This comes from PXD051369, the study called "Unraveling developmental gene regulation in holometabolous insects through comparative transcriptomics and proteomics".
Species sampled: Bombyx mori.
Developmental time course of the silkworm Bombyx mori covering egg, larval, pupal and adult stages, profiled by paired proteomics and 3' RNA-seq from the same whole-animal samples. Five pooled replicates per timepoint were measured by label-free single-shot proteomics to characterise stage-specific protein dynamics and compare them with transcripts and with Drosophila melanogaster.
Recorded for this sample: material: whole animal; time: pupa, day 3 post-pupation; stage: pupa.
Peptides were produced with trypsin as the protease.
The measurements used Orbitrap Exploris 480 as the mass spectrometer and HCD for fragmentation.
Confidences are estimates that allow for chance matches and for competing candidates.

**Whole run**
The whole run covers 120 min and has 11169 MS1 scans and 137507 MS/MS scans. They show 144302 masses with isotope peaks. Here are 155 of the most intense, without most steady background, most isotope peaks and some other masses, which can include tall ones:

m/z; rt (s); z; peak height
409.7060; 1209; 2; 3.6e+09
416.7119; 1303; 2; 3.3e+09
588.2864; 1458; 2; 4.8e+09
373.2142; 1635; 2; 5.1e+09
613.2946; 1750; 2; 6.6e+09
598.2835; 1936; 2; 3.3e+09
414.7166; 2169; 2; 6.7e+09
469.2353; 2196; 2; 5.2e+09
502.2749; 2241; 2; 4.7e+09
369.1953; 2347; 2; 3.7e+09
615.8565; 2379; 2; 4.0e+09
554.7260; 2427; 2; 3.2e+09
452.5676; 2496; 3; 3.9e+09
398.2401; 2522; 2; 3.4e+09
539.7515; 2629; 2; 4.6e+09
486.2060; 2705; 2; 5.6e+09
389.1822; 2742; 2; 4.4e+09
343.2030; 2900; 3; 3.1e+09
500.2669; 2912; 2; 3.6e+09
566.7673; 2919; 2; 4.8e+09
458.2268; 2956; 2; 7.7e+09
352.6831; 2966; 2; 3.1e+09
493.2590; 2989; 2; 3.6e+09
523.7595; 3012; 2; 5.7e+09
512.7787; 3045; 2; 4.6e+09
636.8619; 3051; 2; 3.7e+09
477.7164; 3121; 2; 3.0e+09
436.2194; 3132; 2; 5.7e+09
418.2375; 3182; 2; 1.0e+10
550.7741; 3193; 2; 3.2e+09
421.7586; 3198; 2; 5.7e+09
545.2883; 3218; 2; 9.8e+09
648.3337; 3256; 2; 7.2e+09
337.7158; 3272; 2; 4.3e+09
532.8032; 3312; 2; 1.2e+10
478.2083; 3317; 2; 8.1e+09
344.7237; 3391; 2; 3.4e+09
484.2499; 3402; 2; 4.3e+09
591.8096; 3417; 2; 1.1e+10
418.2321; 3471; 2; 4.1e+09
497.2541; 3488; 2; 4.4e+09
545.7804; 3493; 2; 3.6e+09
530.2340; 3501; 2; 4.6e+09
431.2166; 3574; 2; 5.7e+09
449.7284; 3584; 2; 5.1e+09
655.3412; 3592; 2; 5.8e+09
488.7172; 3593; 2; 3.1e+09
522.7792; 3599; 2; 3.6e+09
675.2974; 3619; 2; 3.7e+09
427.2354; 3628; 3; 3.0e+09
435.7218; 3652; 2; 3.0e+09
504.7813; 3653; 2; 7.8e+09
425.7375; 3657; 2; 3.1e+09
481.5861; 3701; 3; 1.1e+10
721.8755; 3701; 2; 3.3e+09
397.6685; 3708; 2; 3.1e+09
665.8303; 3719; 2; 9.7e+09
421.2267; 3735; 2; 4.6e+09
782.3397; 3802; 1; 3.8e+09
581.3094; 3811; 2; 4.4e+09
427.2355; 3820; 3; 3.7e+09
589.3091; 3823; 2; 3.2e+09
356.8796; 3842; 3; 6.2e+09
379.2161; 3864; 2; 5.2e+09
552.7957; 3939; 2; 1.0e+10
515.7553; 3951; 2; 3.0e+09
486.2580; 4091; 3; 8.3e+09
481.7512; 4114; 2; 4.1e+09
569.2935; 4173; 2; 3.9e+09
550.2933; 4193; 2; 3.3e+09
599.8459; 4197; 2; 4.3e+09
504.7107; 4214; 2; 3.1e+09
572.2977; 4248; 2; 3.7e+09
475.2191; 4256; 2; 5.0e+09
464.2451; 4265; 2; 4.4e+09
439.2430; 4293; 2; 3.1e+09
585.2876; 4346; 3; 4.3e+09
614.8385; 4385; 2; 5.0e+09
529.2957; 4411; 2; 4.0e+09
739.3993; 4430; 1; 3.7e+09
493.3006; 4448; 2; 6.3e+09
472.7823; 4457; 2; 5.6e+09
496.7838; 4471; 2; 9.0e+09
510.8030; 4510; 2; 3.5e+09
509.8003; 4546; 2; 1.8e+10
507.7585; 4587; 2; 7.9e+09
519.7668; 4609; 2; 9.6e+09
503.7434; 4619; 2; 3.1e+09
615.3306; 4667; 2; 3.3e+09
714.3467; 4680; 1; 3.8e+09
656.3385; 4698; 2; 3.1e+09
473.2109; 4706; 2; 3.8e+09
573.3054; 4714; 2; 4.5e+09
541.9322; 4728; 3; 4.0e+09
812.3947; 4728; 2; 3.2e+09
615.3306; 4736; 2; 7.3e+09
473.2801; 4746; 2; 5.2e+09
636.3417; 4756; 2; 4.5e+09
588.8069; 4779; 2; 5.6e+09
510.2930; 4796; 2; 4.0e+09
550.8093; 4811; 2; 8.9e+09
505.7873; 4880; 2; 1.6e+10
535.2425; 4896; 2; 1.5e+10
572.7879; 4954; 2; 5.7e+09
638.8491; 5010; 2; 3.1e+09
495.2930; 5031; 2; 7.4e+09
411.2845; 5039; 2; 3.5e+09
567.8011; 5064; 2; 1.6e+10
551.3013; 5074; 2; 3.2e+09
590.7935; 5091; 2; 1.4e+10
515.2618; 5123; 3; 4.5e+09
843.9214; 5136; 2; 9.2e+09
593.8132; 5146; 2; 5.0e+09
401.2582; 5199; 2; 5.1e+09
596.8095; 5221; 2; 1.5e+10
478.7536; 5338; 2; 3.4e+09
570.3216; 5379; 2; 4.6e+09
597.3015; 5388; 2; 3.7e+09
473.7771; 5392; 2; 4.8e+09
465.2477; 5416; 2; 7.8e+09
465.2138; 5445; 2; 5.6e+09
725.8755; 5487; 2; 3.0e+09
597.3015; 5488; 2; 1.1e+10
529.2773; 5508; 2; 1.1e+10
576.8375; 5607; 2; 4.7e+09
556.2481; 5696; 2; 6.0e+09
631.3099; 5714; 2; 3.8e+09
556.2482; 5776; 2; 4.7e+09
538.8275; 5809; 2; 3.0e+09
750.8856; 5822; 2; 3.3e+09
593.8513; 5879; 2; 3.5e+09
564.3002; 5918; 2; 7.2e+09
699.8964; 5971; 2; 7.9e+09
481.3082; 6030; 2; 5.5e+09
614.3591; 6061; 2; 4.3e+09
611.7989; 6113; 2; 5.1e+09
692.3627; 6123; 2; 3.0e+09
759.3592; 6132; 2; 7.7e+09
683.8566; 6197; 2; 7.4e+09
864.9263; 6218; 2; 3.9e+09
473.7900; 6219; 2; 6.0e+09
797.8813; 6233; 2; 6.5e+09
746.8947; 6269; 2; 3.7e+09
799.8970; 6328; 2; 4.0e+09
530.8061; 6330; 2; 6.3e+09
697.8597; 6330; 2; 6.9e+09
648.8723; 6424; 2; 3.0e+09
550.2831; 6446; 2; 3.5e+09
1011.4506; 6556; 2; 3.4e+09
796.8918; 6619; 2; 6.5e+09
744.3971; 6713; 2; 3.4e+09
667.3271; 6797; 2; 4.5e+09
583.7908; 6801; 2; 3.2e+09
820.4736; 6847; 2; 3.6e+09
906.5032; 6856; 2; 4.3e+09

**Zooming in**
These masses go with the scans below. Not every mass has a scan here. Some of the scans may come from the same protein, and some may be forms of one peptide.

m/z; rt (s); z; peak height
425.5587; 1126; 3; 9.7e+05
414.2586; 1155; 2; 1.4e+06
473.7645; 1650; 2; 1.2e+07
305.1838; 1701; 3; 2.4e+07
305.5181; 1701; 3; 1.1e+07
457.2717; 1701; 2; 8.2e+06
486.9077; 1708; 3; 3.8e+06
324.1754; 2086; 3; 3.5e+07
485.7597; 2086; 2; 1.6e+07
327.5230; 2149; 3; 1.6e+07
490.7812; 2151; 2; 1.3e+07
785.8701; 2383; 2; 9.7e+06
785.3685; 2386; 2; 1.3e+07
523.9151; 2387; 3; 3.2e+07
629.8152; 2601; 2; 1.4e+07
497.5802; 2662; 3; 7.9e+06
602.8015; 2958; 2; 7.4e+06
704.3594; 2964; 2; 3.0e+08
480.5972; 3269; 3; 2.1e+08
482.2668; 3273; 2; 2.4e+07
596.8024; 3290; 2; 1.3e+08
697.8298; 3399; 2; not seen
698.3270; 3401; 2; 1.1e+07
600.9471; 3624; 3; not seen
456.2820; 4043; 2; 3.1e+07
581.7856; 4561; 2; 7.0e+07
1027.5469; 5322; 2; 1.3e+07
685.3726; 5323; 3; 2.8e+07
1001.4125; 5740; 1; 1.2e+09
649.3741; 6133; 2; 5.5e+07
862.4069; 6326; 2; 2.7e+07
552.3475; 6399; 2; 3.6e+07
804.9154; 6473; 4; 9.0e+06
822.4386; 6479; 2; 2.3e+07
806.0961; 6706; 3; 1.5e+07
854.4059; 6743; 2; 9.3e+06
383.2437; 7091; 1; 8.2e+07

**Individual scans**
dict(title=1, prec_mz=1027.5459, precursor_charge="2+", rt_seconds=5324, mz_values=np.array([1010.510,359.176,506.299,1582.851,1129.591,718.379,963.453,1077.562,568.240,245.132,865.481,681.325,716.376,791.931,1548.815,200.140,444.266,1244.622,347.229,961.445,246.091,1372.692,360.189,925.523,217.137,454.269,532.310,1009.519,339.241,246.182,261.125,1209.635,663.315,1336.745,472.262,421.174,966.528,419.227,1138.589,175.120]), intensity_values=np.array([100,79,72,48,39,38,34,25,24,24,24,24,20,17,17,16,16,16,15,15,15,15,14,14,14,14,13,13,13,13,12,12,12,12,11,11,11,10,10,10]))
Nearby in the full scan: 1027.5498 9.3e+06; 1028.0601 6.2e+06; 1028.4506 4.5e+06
Plausible peptides:
  IMNIPLKDPTNVPDPYVK [good, 90%]
Protein: Extended synaptotagmin-2 (A0A8R2R4Z5)
Peak assignments: 359.176 [b3], 506.299 [y4], 1582.851 [y14], 1129.591 [y10], 718.379 [y6], 245.132 [b2], 791.931 [y14^2], 1548.815 [b14], 444.266 [a4], 1244.622 [y11], 246.091 [internal MN], 925.523 [b8], 217.137 [a2], 454.269 [internal PLKD], 339.241 [internal PLK], 246.182 [y2], 261.125 [internal PY], 1336.745 [b12], 472.262 [b4]

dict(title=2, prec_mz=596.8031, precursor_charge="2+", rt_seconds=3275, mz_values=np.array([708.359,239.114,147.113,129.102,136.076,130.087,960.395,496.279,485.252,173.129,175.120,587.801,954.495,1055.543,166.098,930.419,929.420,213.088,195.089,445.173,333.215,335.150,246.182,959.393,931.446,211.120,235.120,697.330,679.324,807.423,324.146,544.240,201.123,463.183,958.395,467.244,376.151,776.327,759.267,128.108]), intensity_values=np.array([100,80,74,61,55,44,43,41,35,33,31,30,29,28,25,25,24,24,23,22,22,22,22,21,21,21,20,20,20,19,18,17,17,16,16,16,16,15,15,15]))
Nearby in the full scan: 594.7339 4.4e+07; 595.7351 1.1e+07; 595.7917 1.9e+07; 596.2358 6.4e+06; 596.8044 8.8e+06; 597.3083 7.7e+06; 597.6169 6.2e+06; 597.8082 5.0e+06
Plausible peptides:
  HTFVPDYSVK [firm, 99%]
Protein: Metal transporter CNNM4 (A0A8R1WHP0)
Peak assignments: 708.359 [y6], 239.114 [b2], 147.113 [y1], 129.102 [y1-H2O], 136.076 [Y immonium], 130.087 [y1-NH3], 496.279 [y4], 485.252 [b4], 587.801 [parent-H2O^2], 954.495 [y8], 1055.543 [y9], 930.419 [b8-H2O M+1], 929.420 [b8-H2O], 213.088 [internal PD], 333.215 [y3], 246.182 [y2], 211.120 [a2], 697.330 [b6], 679.324 [b6-H2O], 807.423 [y7], 463.183 [internal PDYS], 467.244 [b4-H2O], 376.151 [internal PDY]

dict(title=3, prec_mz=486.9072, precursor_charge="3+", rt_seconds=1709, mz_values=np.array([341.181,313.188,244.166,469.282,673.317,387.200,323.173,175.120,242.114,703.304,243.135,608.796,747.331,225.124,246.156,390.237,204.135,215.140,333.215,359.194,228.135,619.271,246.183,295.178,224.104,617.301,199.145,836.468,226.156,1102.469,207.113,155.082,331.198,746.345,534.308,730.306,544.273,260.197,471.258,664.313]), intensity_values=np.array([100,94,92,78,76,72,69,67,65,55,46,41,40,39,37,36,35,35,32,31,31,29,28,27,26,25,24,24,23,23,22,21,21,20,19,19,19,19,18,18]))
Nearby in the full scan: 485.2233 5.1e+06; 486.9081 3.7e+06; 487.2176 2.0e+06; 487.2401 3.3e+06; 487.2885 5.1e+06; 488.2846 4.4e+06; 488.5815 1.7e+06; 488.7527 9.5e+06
Plausible peptides:
  IEEVRENEESPK [good, 90%]
Protein: Metal transporter CNNM4 (A0A8R1WHP0)
Peak assignments: 313.188 [y3-H2O], 244.166 [y2], 673.317 [y11^2], 243.135 [b2], 608.796 [y10^2], 225.124 [b2-H2O], 215.140 [a2], 226.156 [y2-H2O], 331.198 [y3], 544.273 [y9^2], 664.313 [y11-H2O^2]

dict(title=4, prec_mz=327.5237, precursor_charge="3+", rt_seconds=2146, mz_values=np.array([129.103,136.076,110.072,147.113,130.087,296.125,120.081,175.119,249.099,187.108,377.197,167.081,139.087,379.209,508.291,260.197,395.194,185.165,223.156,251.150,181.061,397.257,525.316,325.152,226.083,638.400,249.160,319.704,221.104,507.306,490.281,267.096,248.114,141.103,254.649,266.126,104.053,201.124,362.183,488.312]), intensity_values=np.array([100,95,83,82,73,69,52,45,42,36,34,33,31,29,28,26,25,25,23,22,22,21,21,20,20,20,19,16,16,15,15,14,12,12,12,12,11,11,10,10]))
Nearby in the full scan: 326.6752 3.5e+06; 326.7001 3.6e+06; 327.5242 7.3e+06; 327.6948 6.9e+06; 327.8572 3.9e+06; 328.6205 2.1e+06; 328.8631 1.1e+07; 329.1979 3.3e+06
Plausible peptides:
  QDVIQHIK [firm, 99%]
Protein: Metal transporter CNNM4 (A0A8R1WHP0)
Peak assignments: 129.103 [y1-H2O], 110.072 [H immonium], 147.113 [y1], 130.087 [y1-NH3], 379.209 [internal IQH], 508.291 [y4-NH3], 260.197 [y2], 397.257 [y3], 525.316 [y4], 325.152 [b3-H2O], 226.083 [b2-H2O], 638.400 [y5], 319.704 [y5^2], 507.306 [y4-H2O], 254.649 [y4-NH3^2]

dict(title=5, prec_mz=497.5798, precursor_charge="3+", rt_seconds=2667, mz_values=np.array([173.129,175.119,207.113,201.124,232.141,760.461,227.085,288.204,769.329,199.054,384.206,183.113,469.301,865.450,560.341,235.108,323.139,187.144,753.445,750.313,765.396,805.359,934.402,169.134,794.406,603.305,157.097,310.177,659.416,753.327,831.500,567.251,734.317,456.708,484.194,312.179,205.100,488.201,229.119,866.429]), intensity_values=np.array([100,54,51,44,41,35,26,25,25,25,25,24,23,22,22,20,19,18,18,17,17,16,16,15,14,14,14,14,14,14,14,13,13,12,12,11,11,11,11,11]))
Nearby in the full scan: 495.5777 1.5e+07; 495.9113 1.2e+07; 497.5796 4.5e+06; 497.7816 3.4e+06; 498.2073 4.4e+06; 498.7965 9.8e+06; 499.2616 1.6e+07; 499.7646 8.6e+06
Plausible peptides:
  SLLDKEAAEEEEK [good, 90%]
Protein: Metal transporter CNNM4 (A0A8R1WHP0)
Peak assignments: 173.129 [a2], 201.124 [b2], 183.113 [b2-H2O], 323.139 [y5-H2O^2], 805.359 [y7], 934.402 [y8], 734.317 [y6]

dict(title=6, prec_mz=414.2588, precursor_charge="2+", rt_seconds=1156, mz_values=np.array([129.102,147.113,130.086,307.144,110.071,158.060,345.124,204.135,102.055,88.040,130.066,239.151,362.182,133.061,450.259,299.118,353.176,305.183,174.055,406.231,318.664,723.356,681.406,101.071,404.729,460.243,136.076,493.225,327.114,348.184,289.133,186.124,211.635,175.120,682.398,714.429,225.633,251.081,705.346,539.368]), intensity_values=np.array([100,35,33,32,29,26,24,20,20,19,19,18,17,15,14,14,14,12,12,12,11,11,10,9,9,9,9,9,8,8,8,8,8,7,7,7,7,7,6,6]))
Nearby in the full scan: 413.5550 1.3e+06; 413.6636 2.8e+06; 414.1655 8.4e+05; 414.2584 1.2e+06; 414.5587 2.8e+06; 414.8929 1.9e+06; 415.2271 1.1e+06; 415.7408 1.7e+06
Plausible peptides:
  LTRPVNK [good, 85%]
  something unlisted [speculative, 15%]
Protein: Metal transporter CNNM4 (A0A8R1WHP0)
Peak assignments: 129.102 [y1-H2O], 147.113 [y1], 130.086 [y1-NH3], 681.406 [b6], 714.429 [y6]

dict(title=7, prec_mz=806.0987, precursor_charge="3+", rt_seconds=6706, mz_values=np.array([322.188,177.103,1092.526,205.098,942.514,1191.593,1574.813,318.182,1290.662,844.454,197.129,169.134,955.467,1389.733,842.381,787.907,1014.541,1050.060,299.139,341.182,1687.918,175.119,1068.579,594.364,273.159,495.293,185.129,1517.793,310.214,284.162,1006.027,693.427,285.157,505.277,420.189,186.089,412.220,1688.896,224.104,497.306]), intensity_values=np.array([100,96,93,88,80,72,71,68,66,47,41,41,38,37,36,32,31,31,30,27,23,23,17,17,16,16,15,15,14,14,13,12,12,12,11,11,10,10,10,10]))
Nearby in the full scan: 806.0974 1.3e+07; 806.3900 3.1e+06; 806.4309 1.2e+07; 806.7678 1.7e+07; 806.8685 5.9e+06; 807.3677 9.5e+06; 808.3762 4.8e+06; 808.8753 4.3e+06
Plausible peptides:
  GFLAGSPVIGQVVVHLNQYDFR [firm, 99%]
Protein: Extended synaptotagmin-2 (A0A8R2R4Z5)
Peak assignments: 322.188 [y2], 177.103 [a2], 1092.526 [y8], 205.098 [b2], 942.514 [y16^2], 1191.593 [y9], 1574.813 [y13], 318.182 [b3], 1290.662 [y10], 844.454 [y14^2], 197.129 [internal PV], 169.134 [internal PV-CO], 955.467 [y7], 1389.733 [y11], 842.381 [y6], 787.907 [y13^2], 1014.541 [y18^2], 1050.060 [y19^2], 341.182 [internal GSPV], 175.119 [y1], 594.364 [internal PVIGQV], 495.293 [internal PVIGQ], 185.129 [internal LA], 1517.793 [y12], 310.214 [internal PVI], 284.162 [internal SPV], 1006.027 [y18-NH3^2], 285.157 [internal GQV], 420.189 [y3-NH3], 186.089 [internal GQ]

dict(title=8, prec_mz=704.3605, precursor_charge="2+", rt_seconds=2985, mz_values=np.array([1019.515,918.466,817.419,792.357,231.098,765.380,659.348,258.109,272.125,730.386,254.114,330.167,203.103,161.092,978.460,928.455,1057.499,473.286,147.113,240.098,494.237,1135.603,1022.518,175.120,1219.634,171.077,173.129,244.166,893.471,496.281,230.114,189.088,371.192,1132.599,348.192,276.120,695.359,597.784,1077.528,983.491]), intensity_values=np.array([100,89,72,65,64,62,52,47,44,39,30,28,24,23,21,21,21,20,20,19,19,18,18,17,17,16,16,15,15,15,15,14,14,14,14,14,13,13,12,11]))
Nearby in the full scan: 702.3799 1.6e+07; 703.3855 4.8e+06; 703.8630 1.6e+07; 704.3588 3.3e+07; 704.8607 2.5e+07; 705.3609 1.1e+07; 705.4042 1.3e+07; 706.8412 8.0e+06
Plausible peptides:
  TSSLTTSAGEAGLGR [firm, 99%]
Protein: Extended synaptotagmin-2 (A0A8R2R4Z5)
Peak assignments: 1019.515 [y11], 918.466 [y10], 817.419 [y9], 659.348 [y7], 258.109 [b3-H2O], 730.386 [y8], 203.103 [internal TT], 161.092 [a2], 473.286 [y5], 175.120 [y1], 1219.634 [y13], 171.077 [b2-H2O], 189.088 [b2], 371.192 [b4-H2O], 1132.599 [y12], 276.120 [b3], 695.359 [parent-H2O^2]

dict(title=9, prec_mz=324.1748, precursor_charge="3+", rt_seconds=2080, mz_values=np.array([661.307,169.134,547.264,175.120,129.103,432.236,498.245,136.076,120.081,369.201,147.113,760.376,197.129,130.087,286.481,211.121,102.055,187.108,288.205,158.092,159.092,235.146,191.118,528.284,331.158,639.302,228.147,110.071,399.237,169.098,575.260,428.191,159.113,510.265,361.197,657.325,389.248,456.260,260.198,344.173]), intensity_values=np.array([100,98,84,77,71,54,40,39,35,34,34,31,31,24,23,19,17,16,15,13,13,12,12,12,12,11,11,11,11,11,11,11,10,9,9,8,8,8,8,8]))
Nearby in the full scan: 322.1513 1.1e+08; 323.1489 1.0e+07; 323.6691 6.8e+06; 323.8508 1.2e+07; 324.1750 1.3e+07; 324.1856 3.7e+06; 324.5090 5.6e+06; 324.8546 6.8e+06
Plausible peptides:
  IPVYEGHR [firm, 99%]
Protein: Metal transporter CNNM4 (A0A8R1WHP0)
Peak assignments: 661.307 [y5], 175.120 [y1], 498.245 [y4], 136.076 [Y immonium], 369.201 [y3], 760.376 [y6], 286.481 [y7^3], 102.055 [E immonium], 158.092 [y1-NH3], 331.158 [y5^2], 110.071 [H immonium]

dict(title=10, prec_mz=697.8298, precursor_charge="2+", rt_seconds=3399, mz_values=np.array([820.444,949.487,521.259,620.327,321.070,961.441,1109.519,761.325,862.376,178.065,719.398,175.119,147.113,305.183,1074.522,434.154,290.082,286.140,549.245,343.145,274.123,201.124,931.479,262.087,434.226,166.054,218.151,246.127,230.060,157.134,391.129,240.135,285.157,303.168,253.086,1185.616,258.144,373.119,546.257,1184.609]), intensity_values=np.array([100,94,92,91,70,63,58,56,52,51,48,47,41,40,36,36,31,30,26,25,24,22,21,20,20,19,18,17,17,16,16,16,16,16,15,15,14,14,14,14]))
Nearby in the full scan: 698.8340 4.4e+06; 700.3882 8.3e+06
Plausible peptides:
  GDLC[+57.0215]ETVVSESAK [firm, 99%]
Protein: Metal transporter CNNM4 (A0A8R1WHP0)
Peak assignments: 820.444 [y8], 949.487 [y9], 521.259 [y5], 620.327 [y6], 961.441 [b9], 1109.519 [y10], 719.398 [y7], 147.113 [y1], 305.183 [y3], 290.082 [internal C[+57.0215]E], 286.140 [b3], 274.123 [internal LC[+57.0215]], 201.124 [y2-NH3], 931.479 [y9-H2O], 262.087 [internal C[+57.0215]E-CO], 434.226 [y4], 218.151 [y2], 246.127 [internal LC[+57.0215]-CO], 391.129 [internal C[+57.0215]ET], 258.144 [a3], 373.119 [internal C[+57.0215]ET-H2O], 546.257 [y10-H2O^2]

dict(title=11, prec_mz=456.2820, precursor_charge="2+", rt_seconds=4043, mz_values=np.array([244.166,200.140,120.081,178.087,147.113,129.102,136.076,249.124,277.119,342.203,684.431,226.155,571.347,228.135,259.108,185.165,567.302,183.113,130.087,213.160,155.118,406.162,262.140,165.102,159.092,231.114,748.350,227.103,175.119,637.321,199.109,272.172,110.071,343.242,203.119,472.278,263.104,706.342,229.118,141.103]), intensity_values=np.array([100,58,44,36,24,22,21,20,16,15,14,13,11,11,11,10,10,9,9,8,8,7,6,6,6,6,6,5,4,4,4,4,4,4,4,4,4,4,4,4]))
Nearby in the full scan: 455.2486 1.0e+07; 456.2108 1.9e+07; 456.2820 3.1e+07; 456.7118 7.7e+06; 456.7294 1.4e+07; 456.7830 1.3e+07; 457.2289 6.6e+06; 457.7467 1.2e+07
Plausible peptides:
  NIIVEVPK [good, 90%]
Protein: Metal transporter CNNM4 (A0A8R1WHP0)
Peak assignments: 244.166 [y2], 200.140 [a2], 147.113 [y1], 129.102 [y1-H2O], 342.203 [internal IVE], 684.431 [y6], 226.155 [y2-H2O], 571.347 [y5], 228.135 [b2], 185.165 [internal IV-CO], 130.087 [y1-NH3], 213.160 [internal IV], 472.278 [y4], 229.118 [internal VE]

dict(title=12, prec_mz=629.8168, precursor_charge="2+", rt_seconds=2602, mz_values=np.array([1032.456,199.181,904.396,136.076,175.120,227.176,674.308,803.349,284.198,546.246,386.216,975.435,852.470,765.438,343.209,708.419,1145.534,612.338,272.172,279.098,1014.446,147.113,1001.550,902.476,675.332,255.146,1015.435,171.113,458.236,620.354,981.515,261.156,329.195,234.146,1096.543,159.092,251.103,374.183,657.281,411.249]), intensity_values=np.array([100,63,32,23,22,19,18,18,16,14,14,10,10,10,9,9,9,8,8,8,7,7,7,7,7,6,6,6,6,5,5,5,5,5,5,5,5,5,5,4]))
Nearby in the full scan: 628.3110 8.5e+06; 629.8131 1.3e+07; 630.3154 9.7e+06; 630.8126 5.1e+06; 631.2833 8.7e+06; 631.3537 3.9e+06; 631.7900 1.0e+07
Plausible peptides:
  LLGATEQC[+57.0215]GPGR [firm, 98%]
Protein: Uncharacterized protein (101746349, A0A8R2AQL1)
Peak assignments: 1032.456 [y10], 199.181 [a2], 904.396 [y8], 175.120 [y1], 227.176 [b2], 674.308 [y6], 803.349 [y7], 284.198 [b3], 546.246 [y5], 386.216 [y4], 975.435 [y9], 1145.534 [y11], 1014.446 [y10-H2O], 1015.435 [y10-NH3], 171.113 [internal LG], 329.195 [y3], 657.281 [y6-NH3]

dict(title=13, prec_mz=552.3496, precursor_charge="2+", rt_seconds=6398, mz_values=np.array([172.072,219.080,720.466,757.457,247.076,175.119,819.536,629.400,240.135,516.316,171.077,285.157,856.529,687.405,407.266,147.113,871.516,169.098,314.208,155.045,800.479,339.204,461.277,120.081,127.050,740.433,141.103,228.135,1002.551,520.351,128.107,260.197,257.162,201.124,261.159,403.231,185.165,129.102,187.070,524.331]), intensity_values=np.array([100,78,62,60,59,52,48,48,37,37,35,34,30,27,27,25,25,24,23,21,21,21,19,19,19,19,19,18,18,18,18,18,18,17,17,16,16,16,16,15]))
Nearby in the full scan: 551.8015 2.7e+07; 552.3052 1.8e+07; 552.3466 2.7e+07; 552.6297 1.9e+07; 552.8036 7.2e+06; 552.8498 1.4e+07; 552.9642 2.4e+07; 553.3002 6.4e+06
Plausible peptides:
  GNIVTVLFIK [good, 90%]
Protein: Metal transporter CNNM4 (A0A8R1WHP0)
Peak assignments: 172.072 [b2], 720.466 [y6], 819.536 [y7], 285.157 [b3], 407.266 [y3], 147.113 [y1], 314.208 [internal IVT], 155.045 [b2-NH3], 461.277 [internal TVLF], 120.081 [F immonium], 520.351 [y4], 260.197 [y2], 257.162 [a3], 129.102 [y1-H2O]
Probable co-eluting peptide: DMVQLLLDR, 2+, precursor 551.80. Ions: 175.119 [y1], 247.076 [b2], 403.231 [y3], 516.316 [y4], 629.400 [y5], 757.457 [y6], 856.529 [y7]

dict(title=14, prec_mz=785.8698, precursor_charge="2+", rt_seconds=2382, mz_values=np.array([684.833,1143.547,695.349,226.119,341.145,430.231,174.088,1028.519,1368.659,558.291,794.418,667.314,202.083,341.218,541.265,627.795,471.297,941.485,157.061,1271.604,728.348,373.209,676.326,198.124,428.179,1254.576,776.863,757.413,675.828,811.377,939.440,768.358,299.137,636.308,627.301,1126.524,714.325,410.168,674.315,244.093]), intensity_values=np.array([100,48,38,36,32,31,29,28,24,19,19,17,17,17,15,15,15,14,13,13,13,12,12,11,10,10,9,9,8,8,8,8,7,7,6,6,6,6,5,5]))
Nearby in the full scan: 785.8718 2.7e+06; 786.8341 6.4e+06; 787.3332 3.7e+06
Plausible peptides:
  NSPQDSFVHQGPEK selected as M+1 [firm, 99%]
Protein: Metal transporter CNNM4 (A0A8R1WHP0)
Peak assignments: 684.833 [y12^2], 1143.547 [y10], 695.349 [y6], 226.119 [internal PQ], 341.145 [internal PQD], 430.231 [y4], 174.088 [a2], 1028.519 [y9], 1368.659 [y12], 558.291 [y5], 794.418 [y7], 202.083 [b2], 541.265 [y5-NH3], 627.795 [y11-NH3^2], 941.485 [y8], 1271.604 [y11], 728.348 [y13^2], 373.209 [y3], 676.326 [y12-NH3^2], 198.124 [internal PQ-CO], 428.179 [internal SPQD], 1254.576 [y11-NH3], 776.863 [parent-NH3^2], 675.828 [y12-H2O^2], 299.137 [b3], 636.308 [y11^2], 627.301 [y11-H2O^2], 1126.524 [y10-NH3], 410.168 [b4-NH3], 674.315 [internal PQDSFV], 244.093 [internal QD]

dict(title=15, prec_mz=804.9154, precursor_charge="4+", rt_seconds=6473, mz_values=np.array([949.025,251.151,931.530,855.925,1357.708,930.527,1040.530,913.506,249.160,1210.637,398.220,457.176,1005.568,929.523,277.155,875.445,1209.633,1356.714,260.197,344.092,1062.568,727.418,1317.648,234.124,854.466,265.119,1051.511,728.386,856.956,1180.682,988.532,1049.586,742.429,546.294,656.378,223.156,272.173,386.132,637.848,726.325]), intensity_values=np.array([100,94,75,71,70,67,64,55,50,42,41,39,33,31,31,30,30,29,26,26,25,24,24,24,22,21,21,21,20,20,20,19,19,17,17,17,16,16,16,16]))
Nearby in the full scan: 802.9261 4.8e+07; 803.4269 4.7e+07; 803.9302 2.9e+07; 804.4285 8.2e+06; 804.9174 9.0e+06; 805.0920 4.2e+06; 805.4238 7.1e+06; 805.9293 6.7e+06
Plausible peptides: no confident match

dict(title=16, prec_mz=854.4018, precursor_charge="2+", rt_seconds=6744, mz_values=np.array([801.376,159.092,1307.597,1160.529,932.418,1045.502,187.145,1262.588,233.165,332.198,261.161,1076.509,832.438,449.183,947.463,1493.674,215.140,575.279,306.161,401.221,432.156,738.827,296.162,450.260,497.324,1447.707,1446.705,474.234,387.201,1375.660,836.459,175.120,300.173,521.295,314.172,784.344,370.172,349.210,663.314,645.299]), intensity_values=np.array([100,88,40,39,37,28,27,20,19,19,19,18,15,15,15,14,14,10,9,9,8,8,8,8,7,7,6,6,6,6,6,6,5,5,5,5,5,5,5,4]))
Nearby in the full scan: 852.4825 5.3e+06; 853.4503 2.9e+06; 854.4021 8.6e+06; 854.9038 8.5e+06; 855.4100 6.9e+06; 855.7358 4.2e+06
Plausible peptides:
  TLWFDLMPETSPRD [good, 90%]
Protein: Extended synaptotagmin-2 (A0A8R2R4Z5)
Peak assignments: 801.376 [y7], 159.092 [W immonium], 1307.597 [y11], 1160.529 [y10], 932.418 [y8], 1045.502 [y9], 187.145 [a2], 449.183 [internal WFD], 1493.674 [y12], 215.140 [b2], 575.279 [y5], 401.221 [b3], 738.827 [y12-NH3^2], 474.234 [y4], 387.201 [y3], 300.173 [internal LW], 784.344 [y7-NH3], 370.172 [y3-NH3], 663.314 [b5], 645.299 [b5-H2O]

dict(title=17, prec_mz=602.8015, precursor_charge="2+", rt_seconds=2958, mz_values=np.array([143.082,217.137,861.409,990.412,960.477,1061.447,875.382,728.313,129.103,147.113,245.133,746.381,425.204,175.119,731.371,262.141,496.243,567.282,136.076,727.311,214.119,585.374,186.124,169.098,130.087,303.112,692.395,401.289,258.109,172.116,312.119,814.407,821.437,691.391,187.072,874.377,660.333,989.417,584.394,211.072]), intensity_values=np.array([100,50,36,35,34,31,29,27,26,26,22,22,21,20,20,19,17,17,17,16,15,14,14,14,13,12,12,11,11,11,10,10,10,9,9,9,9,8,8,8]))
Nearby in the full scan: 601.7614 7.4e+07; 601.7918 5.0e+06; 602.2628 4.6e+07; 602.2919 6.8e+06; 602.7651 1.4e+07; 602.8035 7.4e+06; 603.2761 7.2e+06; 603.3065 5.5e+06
Plausible peptides:
  MLVDGQESVAR [good, 90%]
Protein: Rap1 GTPase-GDP dissociation stimulator 1-B (A0A8R2G7R3)
Peak assignments: 217.137 [a2], 861.409 [y8], 960.477 [y9], 245.133 [b2], 746.381 [y7], 175.119 [y1]
Probable co-eluting peptide: AAADFC[+57.0215]AAYDK, 2+, precursor 601.76. Ions: 143.082 [b2], 147.113 [y1], 214.119 [b3], 262.141 [y2], 425.204 [y3], 496.243 [y4], 567.282 [y5], 727.311 [y6], 874.377 [y7]

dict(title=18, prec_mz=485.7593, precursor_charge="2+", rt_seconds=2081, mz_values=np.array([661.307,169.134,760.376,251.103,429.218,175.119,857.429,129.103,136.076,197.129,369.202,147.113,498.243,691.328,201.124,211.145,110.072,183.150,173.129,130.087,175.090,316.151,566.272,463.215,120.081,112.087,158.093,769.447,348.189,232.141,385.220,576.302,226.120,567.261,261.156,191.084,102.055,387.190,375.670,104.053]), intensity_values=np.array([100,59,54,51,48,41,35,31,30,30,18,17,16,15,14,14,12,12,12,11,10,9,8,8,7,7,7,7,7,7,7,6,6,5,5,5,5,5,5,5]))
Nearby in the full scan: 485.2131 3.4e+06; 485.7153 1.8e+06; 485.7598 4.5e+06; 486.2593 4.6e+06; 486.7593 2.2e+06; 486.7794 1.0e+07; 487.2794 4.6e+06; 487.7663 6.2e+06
Same neutral mass as scan 9, at another charge and at about the same time. The peaks in common include that scan's y1, y3, y4, y5 and y6.
Plausible peptides:
  IPVYEGHR [firm, 99%]
Protein: Metal transporter CNNM4 (A0A8R1WHP0)
Peak assignments: 661.307 [y5], 169.134 [internal PV-CO], 760.376 [y6], 429.218 [y7^2], 175.119 [y1], 857.429 [y7], 136.076 [Y immonium], 197.129 [internal PV], 369.202 [y3], 498.243 [y4], 211.145 [b2], 110.072 [H immonium], 183.150 [a2], 112.087 [R-NH3 immonium], 158.093 [y1-NH3], 102.055 [E immonium]

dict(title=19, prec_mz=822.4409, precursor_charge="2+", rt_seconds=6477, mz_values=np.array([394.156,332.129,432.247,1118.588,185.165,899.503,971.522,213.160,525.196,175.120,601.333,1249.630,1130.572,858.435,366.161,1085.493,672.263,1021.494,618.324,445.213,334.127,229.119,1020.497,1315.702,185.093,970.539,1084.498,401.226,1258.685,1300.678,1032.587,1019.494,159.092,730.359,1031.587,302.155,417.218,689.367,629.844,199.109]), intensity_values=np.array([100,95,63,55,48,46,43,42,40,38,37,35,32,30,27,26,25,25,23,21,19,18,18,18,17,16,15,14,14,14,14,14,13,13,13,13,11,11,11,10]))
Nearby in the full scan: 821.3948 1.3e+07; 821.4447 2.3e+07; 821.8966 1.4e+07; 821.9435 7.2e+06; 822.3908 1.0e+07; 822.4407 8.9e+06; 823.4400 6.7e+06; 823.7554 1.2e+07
Plausible peptides:
  IVMGIC[+57.0215]APLAWPTSK [firm, 99%]
Protein: Metal transporter CNNM4 (A0A8R1WHP0)
Peak assignments: 432.247 [y4], 185.165 [a2], 899.503 [y8], 213.160 [b2], 1130.572 [y10], 618.324 [y5], 970.539 [y9], 401.226 [b4], 1300.678 [y12], 159.092 [W immonium], 302.155 [internal MGI], 689.367 [y6]

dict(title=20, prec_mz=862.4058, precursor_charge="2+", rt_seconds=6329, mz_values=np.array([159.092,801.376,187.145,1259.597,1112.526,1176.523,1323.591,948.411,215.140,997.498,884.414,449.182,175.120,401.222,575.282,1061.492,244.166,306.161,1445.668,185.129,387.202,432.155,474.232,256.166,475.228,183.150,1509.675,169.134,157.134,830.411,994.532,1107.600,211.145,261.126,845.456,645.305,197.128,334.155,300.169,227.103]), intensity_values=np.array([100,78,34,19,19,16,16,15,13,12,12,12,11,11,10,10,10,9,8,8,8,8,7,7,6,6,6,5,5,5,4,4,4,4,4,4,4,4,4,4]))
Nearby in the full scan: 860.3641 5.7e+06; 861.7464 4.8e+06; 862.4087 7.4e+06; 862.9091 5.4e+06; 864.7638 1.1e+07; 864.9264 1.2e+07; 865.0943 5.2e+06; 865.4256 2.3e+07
Against scan 16, this peptide measures about 16.01 Da heavier. Recurring here: that scan's b2, b3, y3, y4, y5 and y7. Shifted by that mass: that scan's y8 to 948.411, y9 to 1061.492, y10 to 1176.523, y11 to 1323.591, y12 to 1509.675.
Plausible peptides:
  TLWFDLM[+15.9949]PETSPRD [firm, 99%]
Protein: Extended synaptotagmin-2 (A0A8R2R4Z5)
Peak assignments: 159.092 [W immonium], 801.376 [y7], 187.145 [a2], 1259.597 [y11-CH4SO], 1112.526 [y10-CH4SO], 1176.523 [y10], 1323.591 [y11], 948.411 [y8], 215.140 [b2], 997.498 [y9-CH4SO], 884.414 [y8-CH4SO], 449.182 [internal WFD], 401.222 [b3], 575.282 [y5], 1061.492 [y9], 306.161 [internal WF-CO], 1445.668 [y12-CH4SO], 387.202 [y3], 474.232 [y4], 1509.675 [y12], 830.411 [parent-CH4SO^2], 261.126 [internal LM[+15.9949]], 645.305 [b5-H2O], 197.128 [b2-H2O], 334.155 [internal WF], 227.103 [internal PE]

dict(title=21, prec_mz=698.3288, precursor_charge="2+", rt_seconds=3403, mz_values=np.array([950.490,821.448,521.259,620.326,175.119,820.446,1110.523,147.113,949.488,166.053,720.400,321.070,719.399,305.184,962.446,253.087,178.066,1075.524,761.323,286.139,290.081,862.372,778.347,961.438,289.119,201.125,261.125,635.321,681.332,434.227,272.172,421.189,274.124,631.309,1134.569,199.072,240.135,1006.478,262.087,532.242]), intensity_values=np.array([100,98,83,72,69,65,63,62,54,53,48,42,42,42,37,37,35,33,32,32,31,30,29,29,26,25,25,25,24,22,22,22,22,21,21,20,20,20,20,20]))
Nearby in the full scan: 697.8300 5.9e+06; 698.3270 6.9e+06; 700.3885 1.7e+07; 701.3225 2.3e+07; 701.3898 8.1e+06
Plausible peptides:
  GDLC[+57.0215]ETVVSESAK selected as M+1 [firm, 99%]
Protein: Metal transporter CNNM4 (A0A8R1WHP0)
Peak assignments: 950.490 [y9 M+1], 821.448 [y8 M+1], 521.259 [y5], 620.326 [y6], 820.446 [y8], 147.113 [y1], 949.488 [y9], 720.400 [y7 M+1], 719.399 [y7], 305.184 [y3], 962.446 [b9 M+1], 286.139 [b3], 961.438 [b9], 201.125 [y2-NH3], 434.227 [y4]

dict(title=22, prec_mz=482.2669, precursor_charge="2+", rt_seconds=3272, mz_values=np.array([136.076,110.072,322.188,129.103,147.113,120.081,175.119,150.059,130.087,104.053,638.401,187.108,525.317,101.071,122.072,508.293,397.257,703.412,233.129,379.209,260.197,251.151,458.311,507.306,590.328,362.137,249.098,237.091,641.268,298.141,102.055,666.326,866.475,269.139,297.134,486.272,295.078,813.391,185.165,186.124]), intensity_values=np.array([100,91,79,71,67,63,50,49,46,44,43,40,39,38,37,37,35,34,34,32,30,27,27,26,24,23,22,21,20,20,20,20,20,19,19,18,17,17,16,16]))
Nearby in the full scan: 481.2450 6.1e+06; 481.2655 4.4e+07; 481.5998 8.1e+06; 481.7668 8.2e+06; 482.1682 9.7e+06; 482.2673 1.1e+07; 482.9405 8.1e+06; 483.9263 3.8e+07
Against scan 4, this peptide measures about 17.03 Da lighter. Shared peaks include scan 4's y1, y2, y3, y4 and y5.
Plausible peptides:
  [-17.0265]-QDVIQHIK [firm, 99%]
Protein: Metal transporter CNNM4 (A0A8R1WHP0)
Peak assignments: 110.072 [H immonium], 129.103 [y1-H2O], 147.113 [y1], 130.087 [y1-NH3], 638.401 [y5], 525.317 [y4], 101.071 [Q immonium], 508.293 [y4-NH3], 397.257 [y3], 379.209 [internal IQH], 260.197 [y2], 507.306 [y4-H2O], 298.141 [a3]

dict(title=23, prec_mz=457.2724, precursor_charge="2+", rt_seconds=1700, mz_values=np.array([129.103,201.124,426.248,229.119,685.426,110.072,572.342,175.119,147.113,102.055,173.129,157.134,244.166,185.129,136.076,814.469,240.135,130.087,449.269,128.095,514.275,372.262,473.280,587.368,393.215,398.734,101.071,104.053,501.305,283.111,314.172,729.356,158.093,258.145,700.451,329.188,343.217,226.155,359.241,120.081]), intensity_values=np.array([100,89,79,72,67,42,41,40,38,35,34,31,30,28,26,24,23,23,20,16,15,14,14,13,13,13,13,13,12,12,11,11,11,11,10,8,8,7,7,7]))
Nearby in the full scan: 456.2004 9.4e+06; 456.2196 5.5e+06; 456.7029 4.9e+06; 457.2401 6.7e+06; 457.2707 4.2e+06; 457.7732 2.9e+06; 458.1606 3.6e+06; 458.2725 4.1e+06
Plausible peptides:
  VELAEKPK [firm, 99%]
Protein: Metal transporter CNNM4 (A0A8R1WHP0)
Peak assignments: 129.103 [y1-H2O], 201.124 [a2], 229.119 [b2], 685.426 [y6], 572.342 [y5], 147.113 [y1], 102.055 [E immonium], 244.166 [y2], 814.469 [y7], 130.087 [y1-NH3], 372.262 [y3], 398.734 [y7-H2O^2], 501.305 [y4], 314.172 [internal ELA], 343.217 [y6^2], 226.155 [y2-H2O]

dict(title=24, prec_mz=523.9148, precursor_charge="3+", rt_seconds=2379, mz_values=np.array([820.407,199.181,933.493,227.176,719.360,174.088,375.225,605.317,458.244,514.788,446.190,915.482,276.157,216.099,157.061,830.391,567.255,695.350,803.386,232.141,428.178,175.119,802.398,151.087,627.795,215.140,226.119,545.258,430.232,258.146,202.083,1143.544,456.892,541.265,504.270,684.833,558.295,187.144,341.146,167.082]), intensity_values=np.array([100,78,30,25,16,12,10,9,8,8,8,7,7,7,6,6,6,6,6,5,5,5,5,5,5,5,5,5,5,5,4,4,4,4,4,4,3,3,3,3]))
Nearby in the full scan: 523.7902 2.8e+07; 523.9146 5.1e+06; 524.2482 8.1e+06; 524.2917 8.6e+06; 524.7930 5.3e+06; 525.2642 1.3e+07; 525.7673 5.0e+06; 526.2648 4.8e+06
Plausible peptides:
  NSPQDSFVHQGPEK [good, 90%]
Protein: Metal transporter CNNM4 (A0A8R1WHP0)
Peak assignments: 174.088 [a2], 276.157 [y2], 695.350 [y6], 627.795 [y11-NH3^2], 430.232 [y4], 258.146 [y2-H2O], 202.083 [b2], 1143.544 [y10], 456.892 [y12^3], 541.265 [y5-NH3], 684.833 [y12^2], 558.295 [y5]
Probable co-eluting peptide: ILTNTEVEK, 2+, precursor 523.79. Ions: 227.176 [b2], 375.225 [y3], 504.270 [y4], 605.317 [y5], 719.360 [y6], 820.407 [y7], 933.493 [y8]

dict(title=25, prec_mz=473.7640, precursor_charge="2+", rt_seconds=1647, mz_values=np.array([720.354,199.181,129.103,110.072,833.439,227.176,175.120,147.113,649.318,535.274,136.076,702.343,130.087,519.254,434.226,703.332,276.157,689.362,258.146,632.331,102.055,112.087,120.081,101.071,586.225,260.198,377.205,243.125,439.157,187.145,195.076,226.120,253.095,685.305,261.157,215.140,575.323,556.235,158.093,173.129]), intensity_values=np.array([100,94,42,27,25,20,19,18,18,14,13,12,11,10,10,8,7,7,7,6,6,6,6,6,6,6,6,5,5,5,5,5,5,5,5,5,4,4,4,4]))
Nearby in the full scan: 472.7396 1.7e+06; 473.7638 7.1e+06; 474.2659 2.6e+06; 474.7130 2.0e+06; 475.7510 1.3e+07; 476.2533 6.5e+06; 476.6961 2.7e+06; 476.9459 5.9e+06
Plausible peptides:
  IIANTGTEK [firm, 99%]
Protein: Metal transporter CNNM4 (A0A8R1WHP0)
Peak assignments: 720.354 [y7], 199.181 [a2], 129.103 [y1-H2O], 833.439 [y8], 227.176 [b2], 147.113 [y1], 649.318 [y6], 535.274 [y5], 702.343 [y7-H2O], 130.087 [y1-NH3], 434.226 [y4], 703.332 [y7-NH3], 276.157 [y2], 258.146 [y2-H2O], 102.055 [E immonium], 377.205 [y3]

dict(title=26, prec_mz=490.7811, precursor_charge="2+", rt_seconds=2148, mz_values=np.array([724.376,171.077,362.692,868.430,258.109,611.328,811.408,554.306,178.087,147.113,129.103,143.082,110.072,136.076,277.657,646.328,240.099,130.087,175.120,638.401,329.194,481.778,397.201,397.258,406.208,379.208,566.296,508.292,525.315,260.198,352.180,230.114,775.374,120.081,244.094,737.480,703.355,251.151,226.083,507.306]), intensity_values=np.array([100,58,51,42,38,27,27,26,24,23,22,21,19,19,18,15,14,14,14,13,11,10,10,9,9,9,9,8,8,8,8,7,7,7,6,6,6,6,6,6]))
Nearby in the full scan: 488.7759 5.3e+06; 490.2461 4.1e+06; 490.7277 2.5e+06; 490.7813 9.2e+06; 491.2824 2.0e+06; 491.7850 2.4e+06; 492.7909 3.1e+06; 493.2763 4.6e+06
Same neutral mass as scan 4, in a different charge state and at about the same time. Shared peaks include scan 4's y1, y2, y3, y4 and y5.
Plausible peptides:
  QDVIQHIK [firm, 99%]
Protein: Metal transporter CNNM4 (A0A8R1WHP0)
Peak assignments: 147.113 [y1], 129.103 [y1-H2O], 110.072 [H immonium], 130.087 [y1-NH3], 638.401 [y5], 481.778 [parent-H2O^2], 397.258 [y3], 379.208 [internal IQH], 566.296 [b5-H2O], 508.292 [y4-NH3], 525.315 [y4], 260.198 [y2], 352.180 [b6-H2O^2], 244.094 [b2], 703.355 [b6-H2O], 226.083 [b2-H2O], 507.306 [y4-H2O]

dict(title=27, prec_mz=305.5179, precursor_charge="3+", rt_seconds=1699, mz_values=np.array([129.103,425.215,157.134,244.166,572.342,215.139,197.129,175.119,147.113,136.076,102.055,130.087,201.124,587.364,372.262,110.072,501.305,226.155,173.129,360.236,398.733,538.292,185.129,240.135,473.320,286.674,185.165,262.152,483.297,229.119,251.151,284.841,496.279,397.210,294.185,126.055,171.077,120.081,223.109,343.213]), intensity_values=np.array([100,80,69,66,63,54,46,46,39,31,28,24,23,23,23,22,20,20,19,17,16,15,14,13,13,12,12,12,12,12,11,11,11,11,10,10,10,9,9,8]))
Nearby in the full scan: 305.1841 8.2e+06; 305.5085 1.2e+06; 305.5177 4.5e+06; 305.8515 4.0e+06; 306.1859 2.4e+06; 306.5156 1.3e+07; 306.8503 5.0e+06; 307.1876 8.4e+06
Plausible peptides:
  VELAEKPK selected as M+1 [firm, 99%]
Protein: Metal transporter CNNM4 (A0A8R1WHP0)
Peak assignments: 129.103 [y1-H2O], 244.166 [y2], 572.342 [y5], 147.113 [y1], 102.055 [E immonium], 130.087 [y1-NH3], 201.124 [a2], 372.262 [y3], 501.305 [y4], 226.155 [y2-H2O], 398.733 [y7-H2O^2], 286.674 [y5^2], 483.297 [y4-H2O], 229.119 [b2], 343.213 [y6^2]

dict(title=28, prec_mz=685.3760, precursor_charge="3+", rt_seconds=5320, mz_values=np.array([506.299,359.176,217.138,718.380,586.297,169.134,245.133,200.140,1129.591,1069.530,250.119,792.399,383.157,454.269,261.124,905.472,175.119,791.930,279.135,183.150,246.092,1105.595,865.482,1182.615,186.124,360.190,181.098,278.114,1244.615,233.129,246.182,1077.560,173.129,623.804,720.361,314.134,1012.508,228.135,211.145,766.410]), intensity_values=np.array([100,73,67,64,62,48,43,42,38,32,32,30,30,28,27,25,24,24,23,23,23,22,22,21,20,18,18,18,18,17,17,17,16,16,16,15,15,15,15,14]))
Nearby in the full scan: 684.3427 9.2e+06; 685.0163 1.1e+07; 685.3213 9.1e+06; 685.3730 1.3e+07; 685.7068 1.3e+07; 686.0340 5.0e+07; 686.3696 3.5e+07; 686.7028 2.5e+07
Same neutral mass as scan 1, at another charge and at about the same time. Recurring here: scan 1's b2, b3, y2, y4, y6, y10, y11 and y14^2.
Plausible peptides:
  IMNIPLKDPTNVPDPYVK [good, 90%]
Protein: Extended synaptotagmin-2 (A0A8R2R4Z5)
Peak assignments: 506.299 [y4], 359.176 [b3], 217.138 [a2], 718.380 [y6], 245.133 [b2], 200.140 [internal NI-CO], 1129.591 [y10], 454.269 [internal PLKD], 261.124 [internal PY], 791.930 [y14^2], 183.150 [internal IP-CO], 246.092 [internal MN], 360.190 [internal PYV], 1244.615 [y11], 233.129 [internal PY-CO], 246.182 [y2], 314.134 [internal DPT], 228.135 [internal NI], 211.145 [internal IP]

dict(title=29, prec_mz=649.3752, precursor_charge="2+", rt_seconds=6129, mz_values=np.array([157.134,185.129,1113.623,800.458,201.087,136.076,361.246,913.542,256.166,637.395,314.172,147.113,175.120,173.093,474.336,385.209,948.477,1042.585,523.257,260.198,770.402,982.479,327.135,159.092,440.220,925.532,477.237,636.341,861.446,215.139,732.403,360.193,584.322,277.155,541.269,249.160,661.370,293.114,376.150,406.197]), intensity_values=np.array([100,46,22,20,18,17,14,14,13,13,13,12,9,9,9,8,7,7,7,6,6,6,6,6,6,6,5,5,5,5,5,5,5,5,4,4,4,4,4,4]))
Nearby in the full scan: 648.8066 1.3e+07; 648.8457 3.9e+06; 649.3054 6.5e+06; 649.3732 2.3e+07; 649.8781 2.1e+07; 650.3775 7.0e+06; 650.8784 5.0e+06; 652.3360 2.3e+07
Plausible peptides:
  AIAELYYLTIK [firm, 99%]
Protein: Metal transporter CNNM4 (A0A8R1WHP0)
Peak assignments: 157.134 [a2], 185.129 [b2], 1113.623 [y9], 800.458 [y6], 201.087 [internal AE], 136.076 [Y immonium], 361.246 [y3], 913.542 [y7], 256.166 [b3], 637.395 [y5], 314.172 [internal IAE], 147.113 [y1], 173.093 [internal AE-CO], 385.209 [b4], 1042.585 [y8], 260.198 [y2], 327.135 [internal YY], 440.220 [internal LYY], 477.237 [internal AELY], 215.139 [internal LT], 277.155 [internal LY], 541.269 [internal YYLT], 249.160 [internal LY-CO], 406.197 [internal ELY]

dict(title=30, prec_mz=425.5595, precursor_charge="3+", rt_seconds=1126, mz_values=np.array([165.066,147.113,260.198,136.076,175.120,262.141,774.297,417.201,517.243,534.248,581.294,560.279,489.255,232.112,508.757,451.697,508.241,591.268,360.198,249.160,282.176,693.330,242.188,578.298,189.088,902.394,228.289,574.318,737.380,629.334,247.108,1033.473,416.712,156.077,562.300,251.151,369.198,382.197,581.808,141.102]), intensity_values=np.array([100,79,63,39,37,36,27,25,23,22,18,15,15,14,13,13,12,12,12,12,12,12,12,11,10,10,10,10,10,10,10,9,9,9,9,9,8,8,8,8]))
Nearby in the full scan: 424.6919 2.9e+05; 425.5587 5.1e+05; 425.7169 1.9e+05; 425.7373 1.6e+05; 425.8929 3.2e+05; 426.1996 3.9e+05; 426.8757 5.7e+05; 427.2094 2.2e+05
Plausible peptides:
  LKGDEDKNDIK [tentative, 50%]
  something unlisted [tentative, 50%]
Protein: Metal transporter CNNM4 (A0A8R1WHP0), if the peptide is right
Peak assignments: 147.113 [y1], 260.198 [y2], 517.243 [y9^2], 581.294 [y10^2], 508.241 [b9^2], 242.188 [b2], 1033.473 [y9], 141.102 [b3-H2O^2]

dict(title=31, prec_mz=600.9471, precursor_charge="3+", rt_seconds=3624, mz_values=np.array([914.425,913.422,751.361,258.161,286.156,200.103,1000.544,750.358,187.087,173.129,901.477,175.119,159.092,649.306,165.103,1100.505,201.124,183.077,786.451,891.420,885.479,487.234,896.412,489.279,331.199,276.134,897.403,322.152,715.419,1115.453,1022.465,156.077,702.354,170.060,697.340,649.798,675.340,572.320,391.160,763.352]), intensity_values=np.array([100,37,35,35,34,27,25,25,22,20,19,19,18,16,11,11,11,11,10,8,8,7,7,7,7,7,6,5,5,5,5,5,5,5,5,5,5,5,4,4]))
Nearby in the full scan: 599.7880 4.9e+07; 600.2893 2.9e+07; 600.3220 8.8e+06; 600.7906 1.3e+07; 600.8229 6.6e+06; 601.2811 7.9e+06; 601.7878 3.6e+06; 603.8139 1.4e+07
Plausible peptides:
  FQDIGAFMGHQEHQR [firm, 99%]
Protein: Metal transporter CNNM4 (A0A8R1WHP0)
Peak assignments: 286.156 [y2-NH3], 175.119 [y1], 649.306 [y11^2], 891.420 [y7], 276.134 [b2], 1022.465 [y8], 697.340 [y5], 391.160 [b3], 763.352 [y13^2]

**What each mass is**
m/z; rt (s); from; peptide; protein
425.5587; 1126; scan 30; LKGDEDKNDIK (uncertain); Metal transporter CNNM4 (A0A8R1WHP0), if the peptide is right
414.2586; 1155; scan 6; LTRPVNK; Metal transporter CNNM4 (A0A8R1WHP0)
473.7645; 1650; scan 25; IIANTGTEK; Metal transporter CNNM4 (A0A8R1WHP0)
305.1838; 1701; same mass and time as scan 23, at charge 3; VELAEKPK; Metal transporter CNNM4 (A0A8R1WHP0)
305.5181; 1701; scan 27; VELAEKPK selected as M+1; Metal transporter CNNM4 (A0A8R1WHP0)
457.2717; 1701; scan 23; VELAEKPK; Metal transporter CNNM4 (A0A8R1WHP0)
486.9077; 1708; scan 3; IEEVRENEESPK; Metal transporter CNNM4 (A0A8R1WHP0)
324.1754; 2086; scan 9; IPVYEGHR; Metal transporter CNNM4 (A0A8R1WHP0)
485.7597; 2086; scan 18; IPVYEGHR; Metal transporter CNNM4 (A0A8R1WHP0)
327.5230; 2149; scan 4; QDVIQHIK; Metal transporter CNNM4 (A0A8R1WHP0)
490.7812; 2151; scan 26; QDVIQHIK; Metal transporter CNNM4 (A0A8R1WHP0)
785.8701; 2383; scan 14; NSPQDSFVHQGPEK selected as M+1; Metal transporter CNNM4 (A0A8R1WHP0)
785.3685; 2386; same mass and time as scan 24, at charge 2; NSPQDSFVHQGPEK; Metal transporter CNNM4 (A0A8R1WHP0)
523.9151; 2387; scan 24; NSPQDSFVHQGPEK; Metal transporter CNNM4 (A0A8R1WHP0)
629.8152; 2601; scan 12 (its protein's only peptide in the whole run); LLGATEQC[+57.0215]GPGR; Uncharacterized protein (A0A8R2AQL1) (rests on one peptide)
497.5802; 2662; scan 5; SLLDKEAAEEEEK; Metal transporter CNNM4 (A0A8R1WHP0)
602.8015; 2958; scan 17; MLVDGQESVAR; Rap1 GTPase-GDP dissociation stimulator 1-B (A0A8R2G7R3)
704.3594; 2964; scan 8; TSSLTTSAGEAGLGR; Extended synaptotagmin-2 (A0A8R2R4Z5)
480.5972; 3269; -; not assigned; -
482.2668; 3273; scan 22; [-17.0265]-QDVIQHIK; Metal transporter CNNM4 (A0A8R1WHP0)
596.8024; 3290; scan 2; HTFVPDYSVK; Metal transporter CNNM4 (A0A8R1WHP0)
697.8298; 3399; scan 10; GDLC[+57.0215]ETVVSESAK; Metal transporter CNNM4 (A0A8R1WHP0)
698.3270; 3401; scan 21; GDLC[+57.0215]ETVVSESAK selected as M+1; Metal transporter CNNM4 (A0A8R1WHP0)
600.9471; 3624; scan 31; FQDIGAFMGHQEHQR; Metal transporter CNNM4 (A0A8R1WHP0)
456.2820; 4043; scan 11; NIIVEVPK; Metal transporter CNNM4 (A0A8R1WHP0)
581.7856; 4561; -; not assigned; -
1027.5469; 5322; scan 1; IMNIPLKDPTNVPDPYVK; Extended synaptotagmin-2 (A0A8R2R4Z5)
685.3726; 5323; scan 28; IMNIPLKDPTNVPDPYVK; Extended synaptotagmin-2 (A0A8R2R4Z5)
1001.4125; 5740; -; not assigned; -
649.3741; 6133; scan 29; AIAELYYLTIK; Metal transporter CNNM4 (A0A8R1WHP0)
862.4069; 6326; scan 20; TLWFDLM[+15.9949]PETSPRD; Extended synaptotagmin-2 (A0A8R2R4Z5)
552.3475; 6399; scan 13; GNIVTVLFIK; Metal transporter CNNM4 (A0A8R1WHP0)
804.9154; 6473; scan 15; not assigned; -
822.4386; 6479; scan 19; IVMGIC[+57.0215]APLAWPTSK; Metal transporter CNNM4 (A0A8R1WHP0)
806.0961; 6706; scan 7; GFLAGSPVIGQVVVHLNQYDFR; Extended synaptotagmin-2 (A0A8R2R4Z5)
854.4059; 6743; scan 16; TLWFDLMPETSPRD; Extended synaptotagmin-2 (A0A8R2R4Z5)
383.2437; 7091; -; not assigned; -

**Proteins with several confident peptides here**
- Scans 1, 7, 8, 16, 20 and 28: 4 peptides of Extended synaptotagmin-2 (A0A8R2R4Z5). These scans cover residues 680-694, 715-732, 785-806 and 810-823 of its 823 residues.
- Scans 2, 3, 4, 5, 6, 9, 10, 11, 13, 14, 18, 19, 21, 22, 23, 24, 25, 26, 27, 29 and 31: 15 peptides of Metal transporter CNNM4 (A0A8R1WHP0). These scans cover residues 66-78, 82-89, 175-182, 264-277, 324-332, 415-429, 515-532, 631-652, 690-697, 782-802, 843-854 and 872-884 of its 888 residues. Scan 30 may belong here too.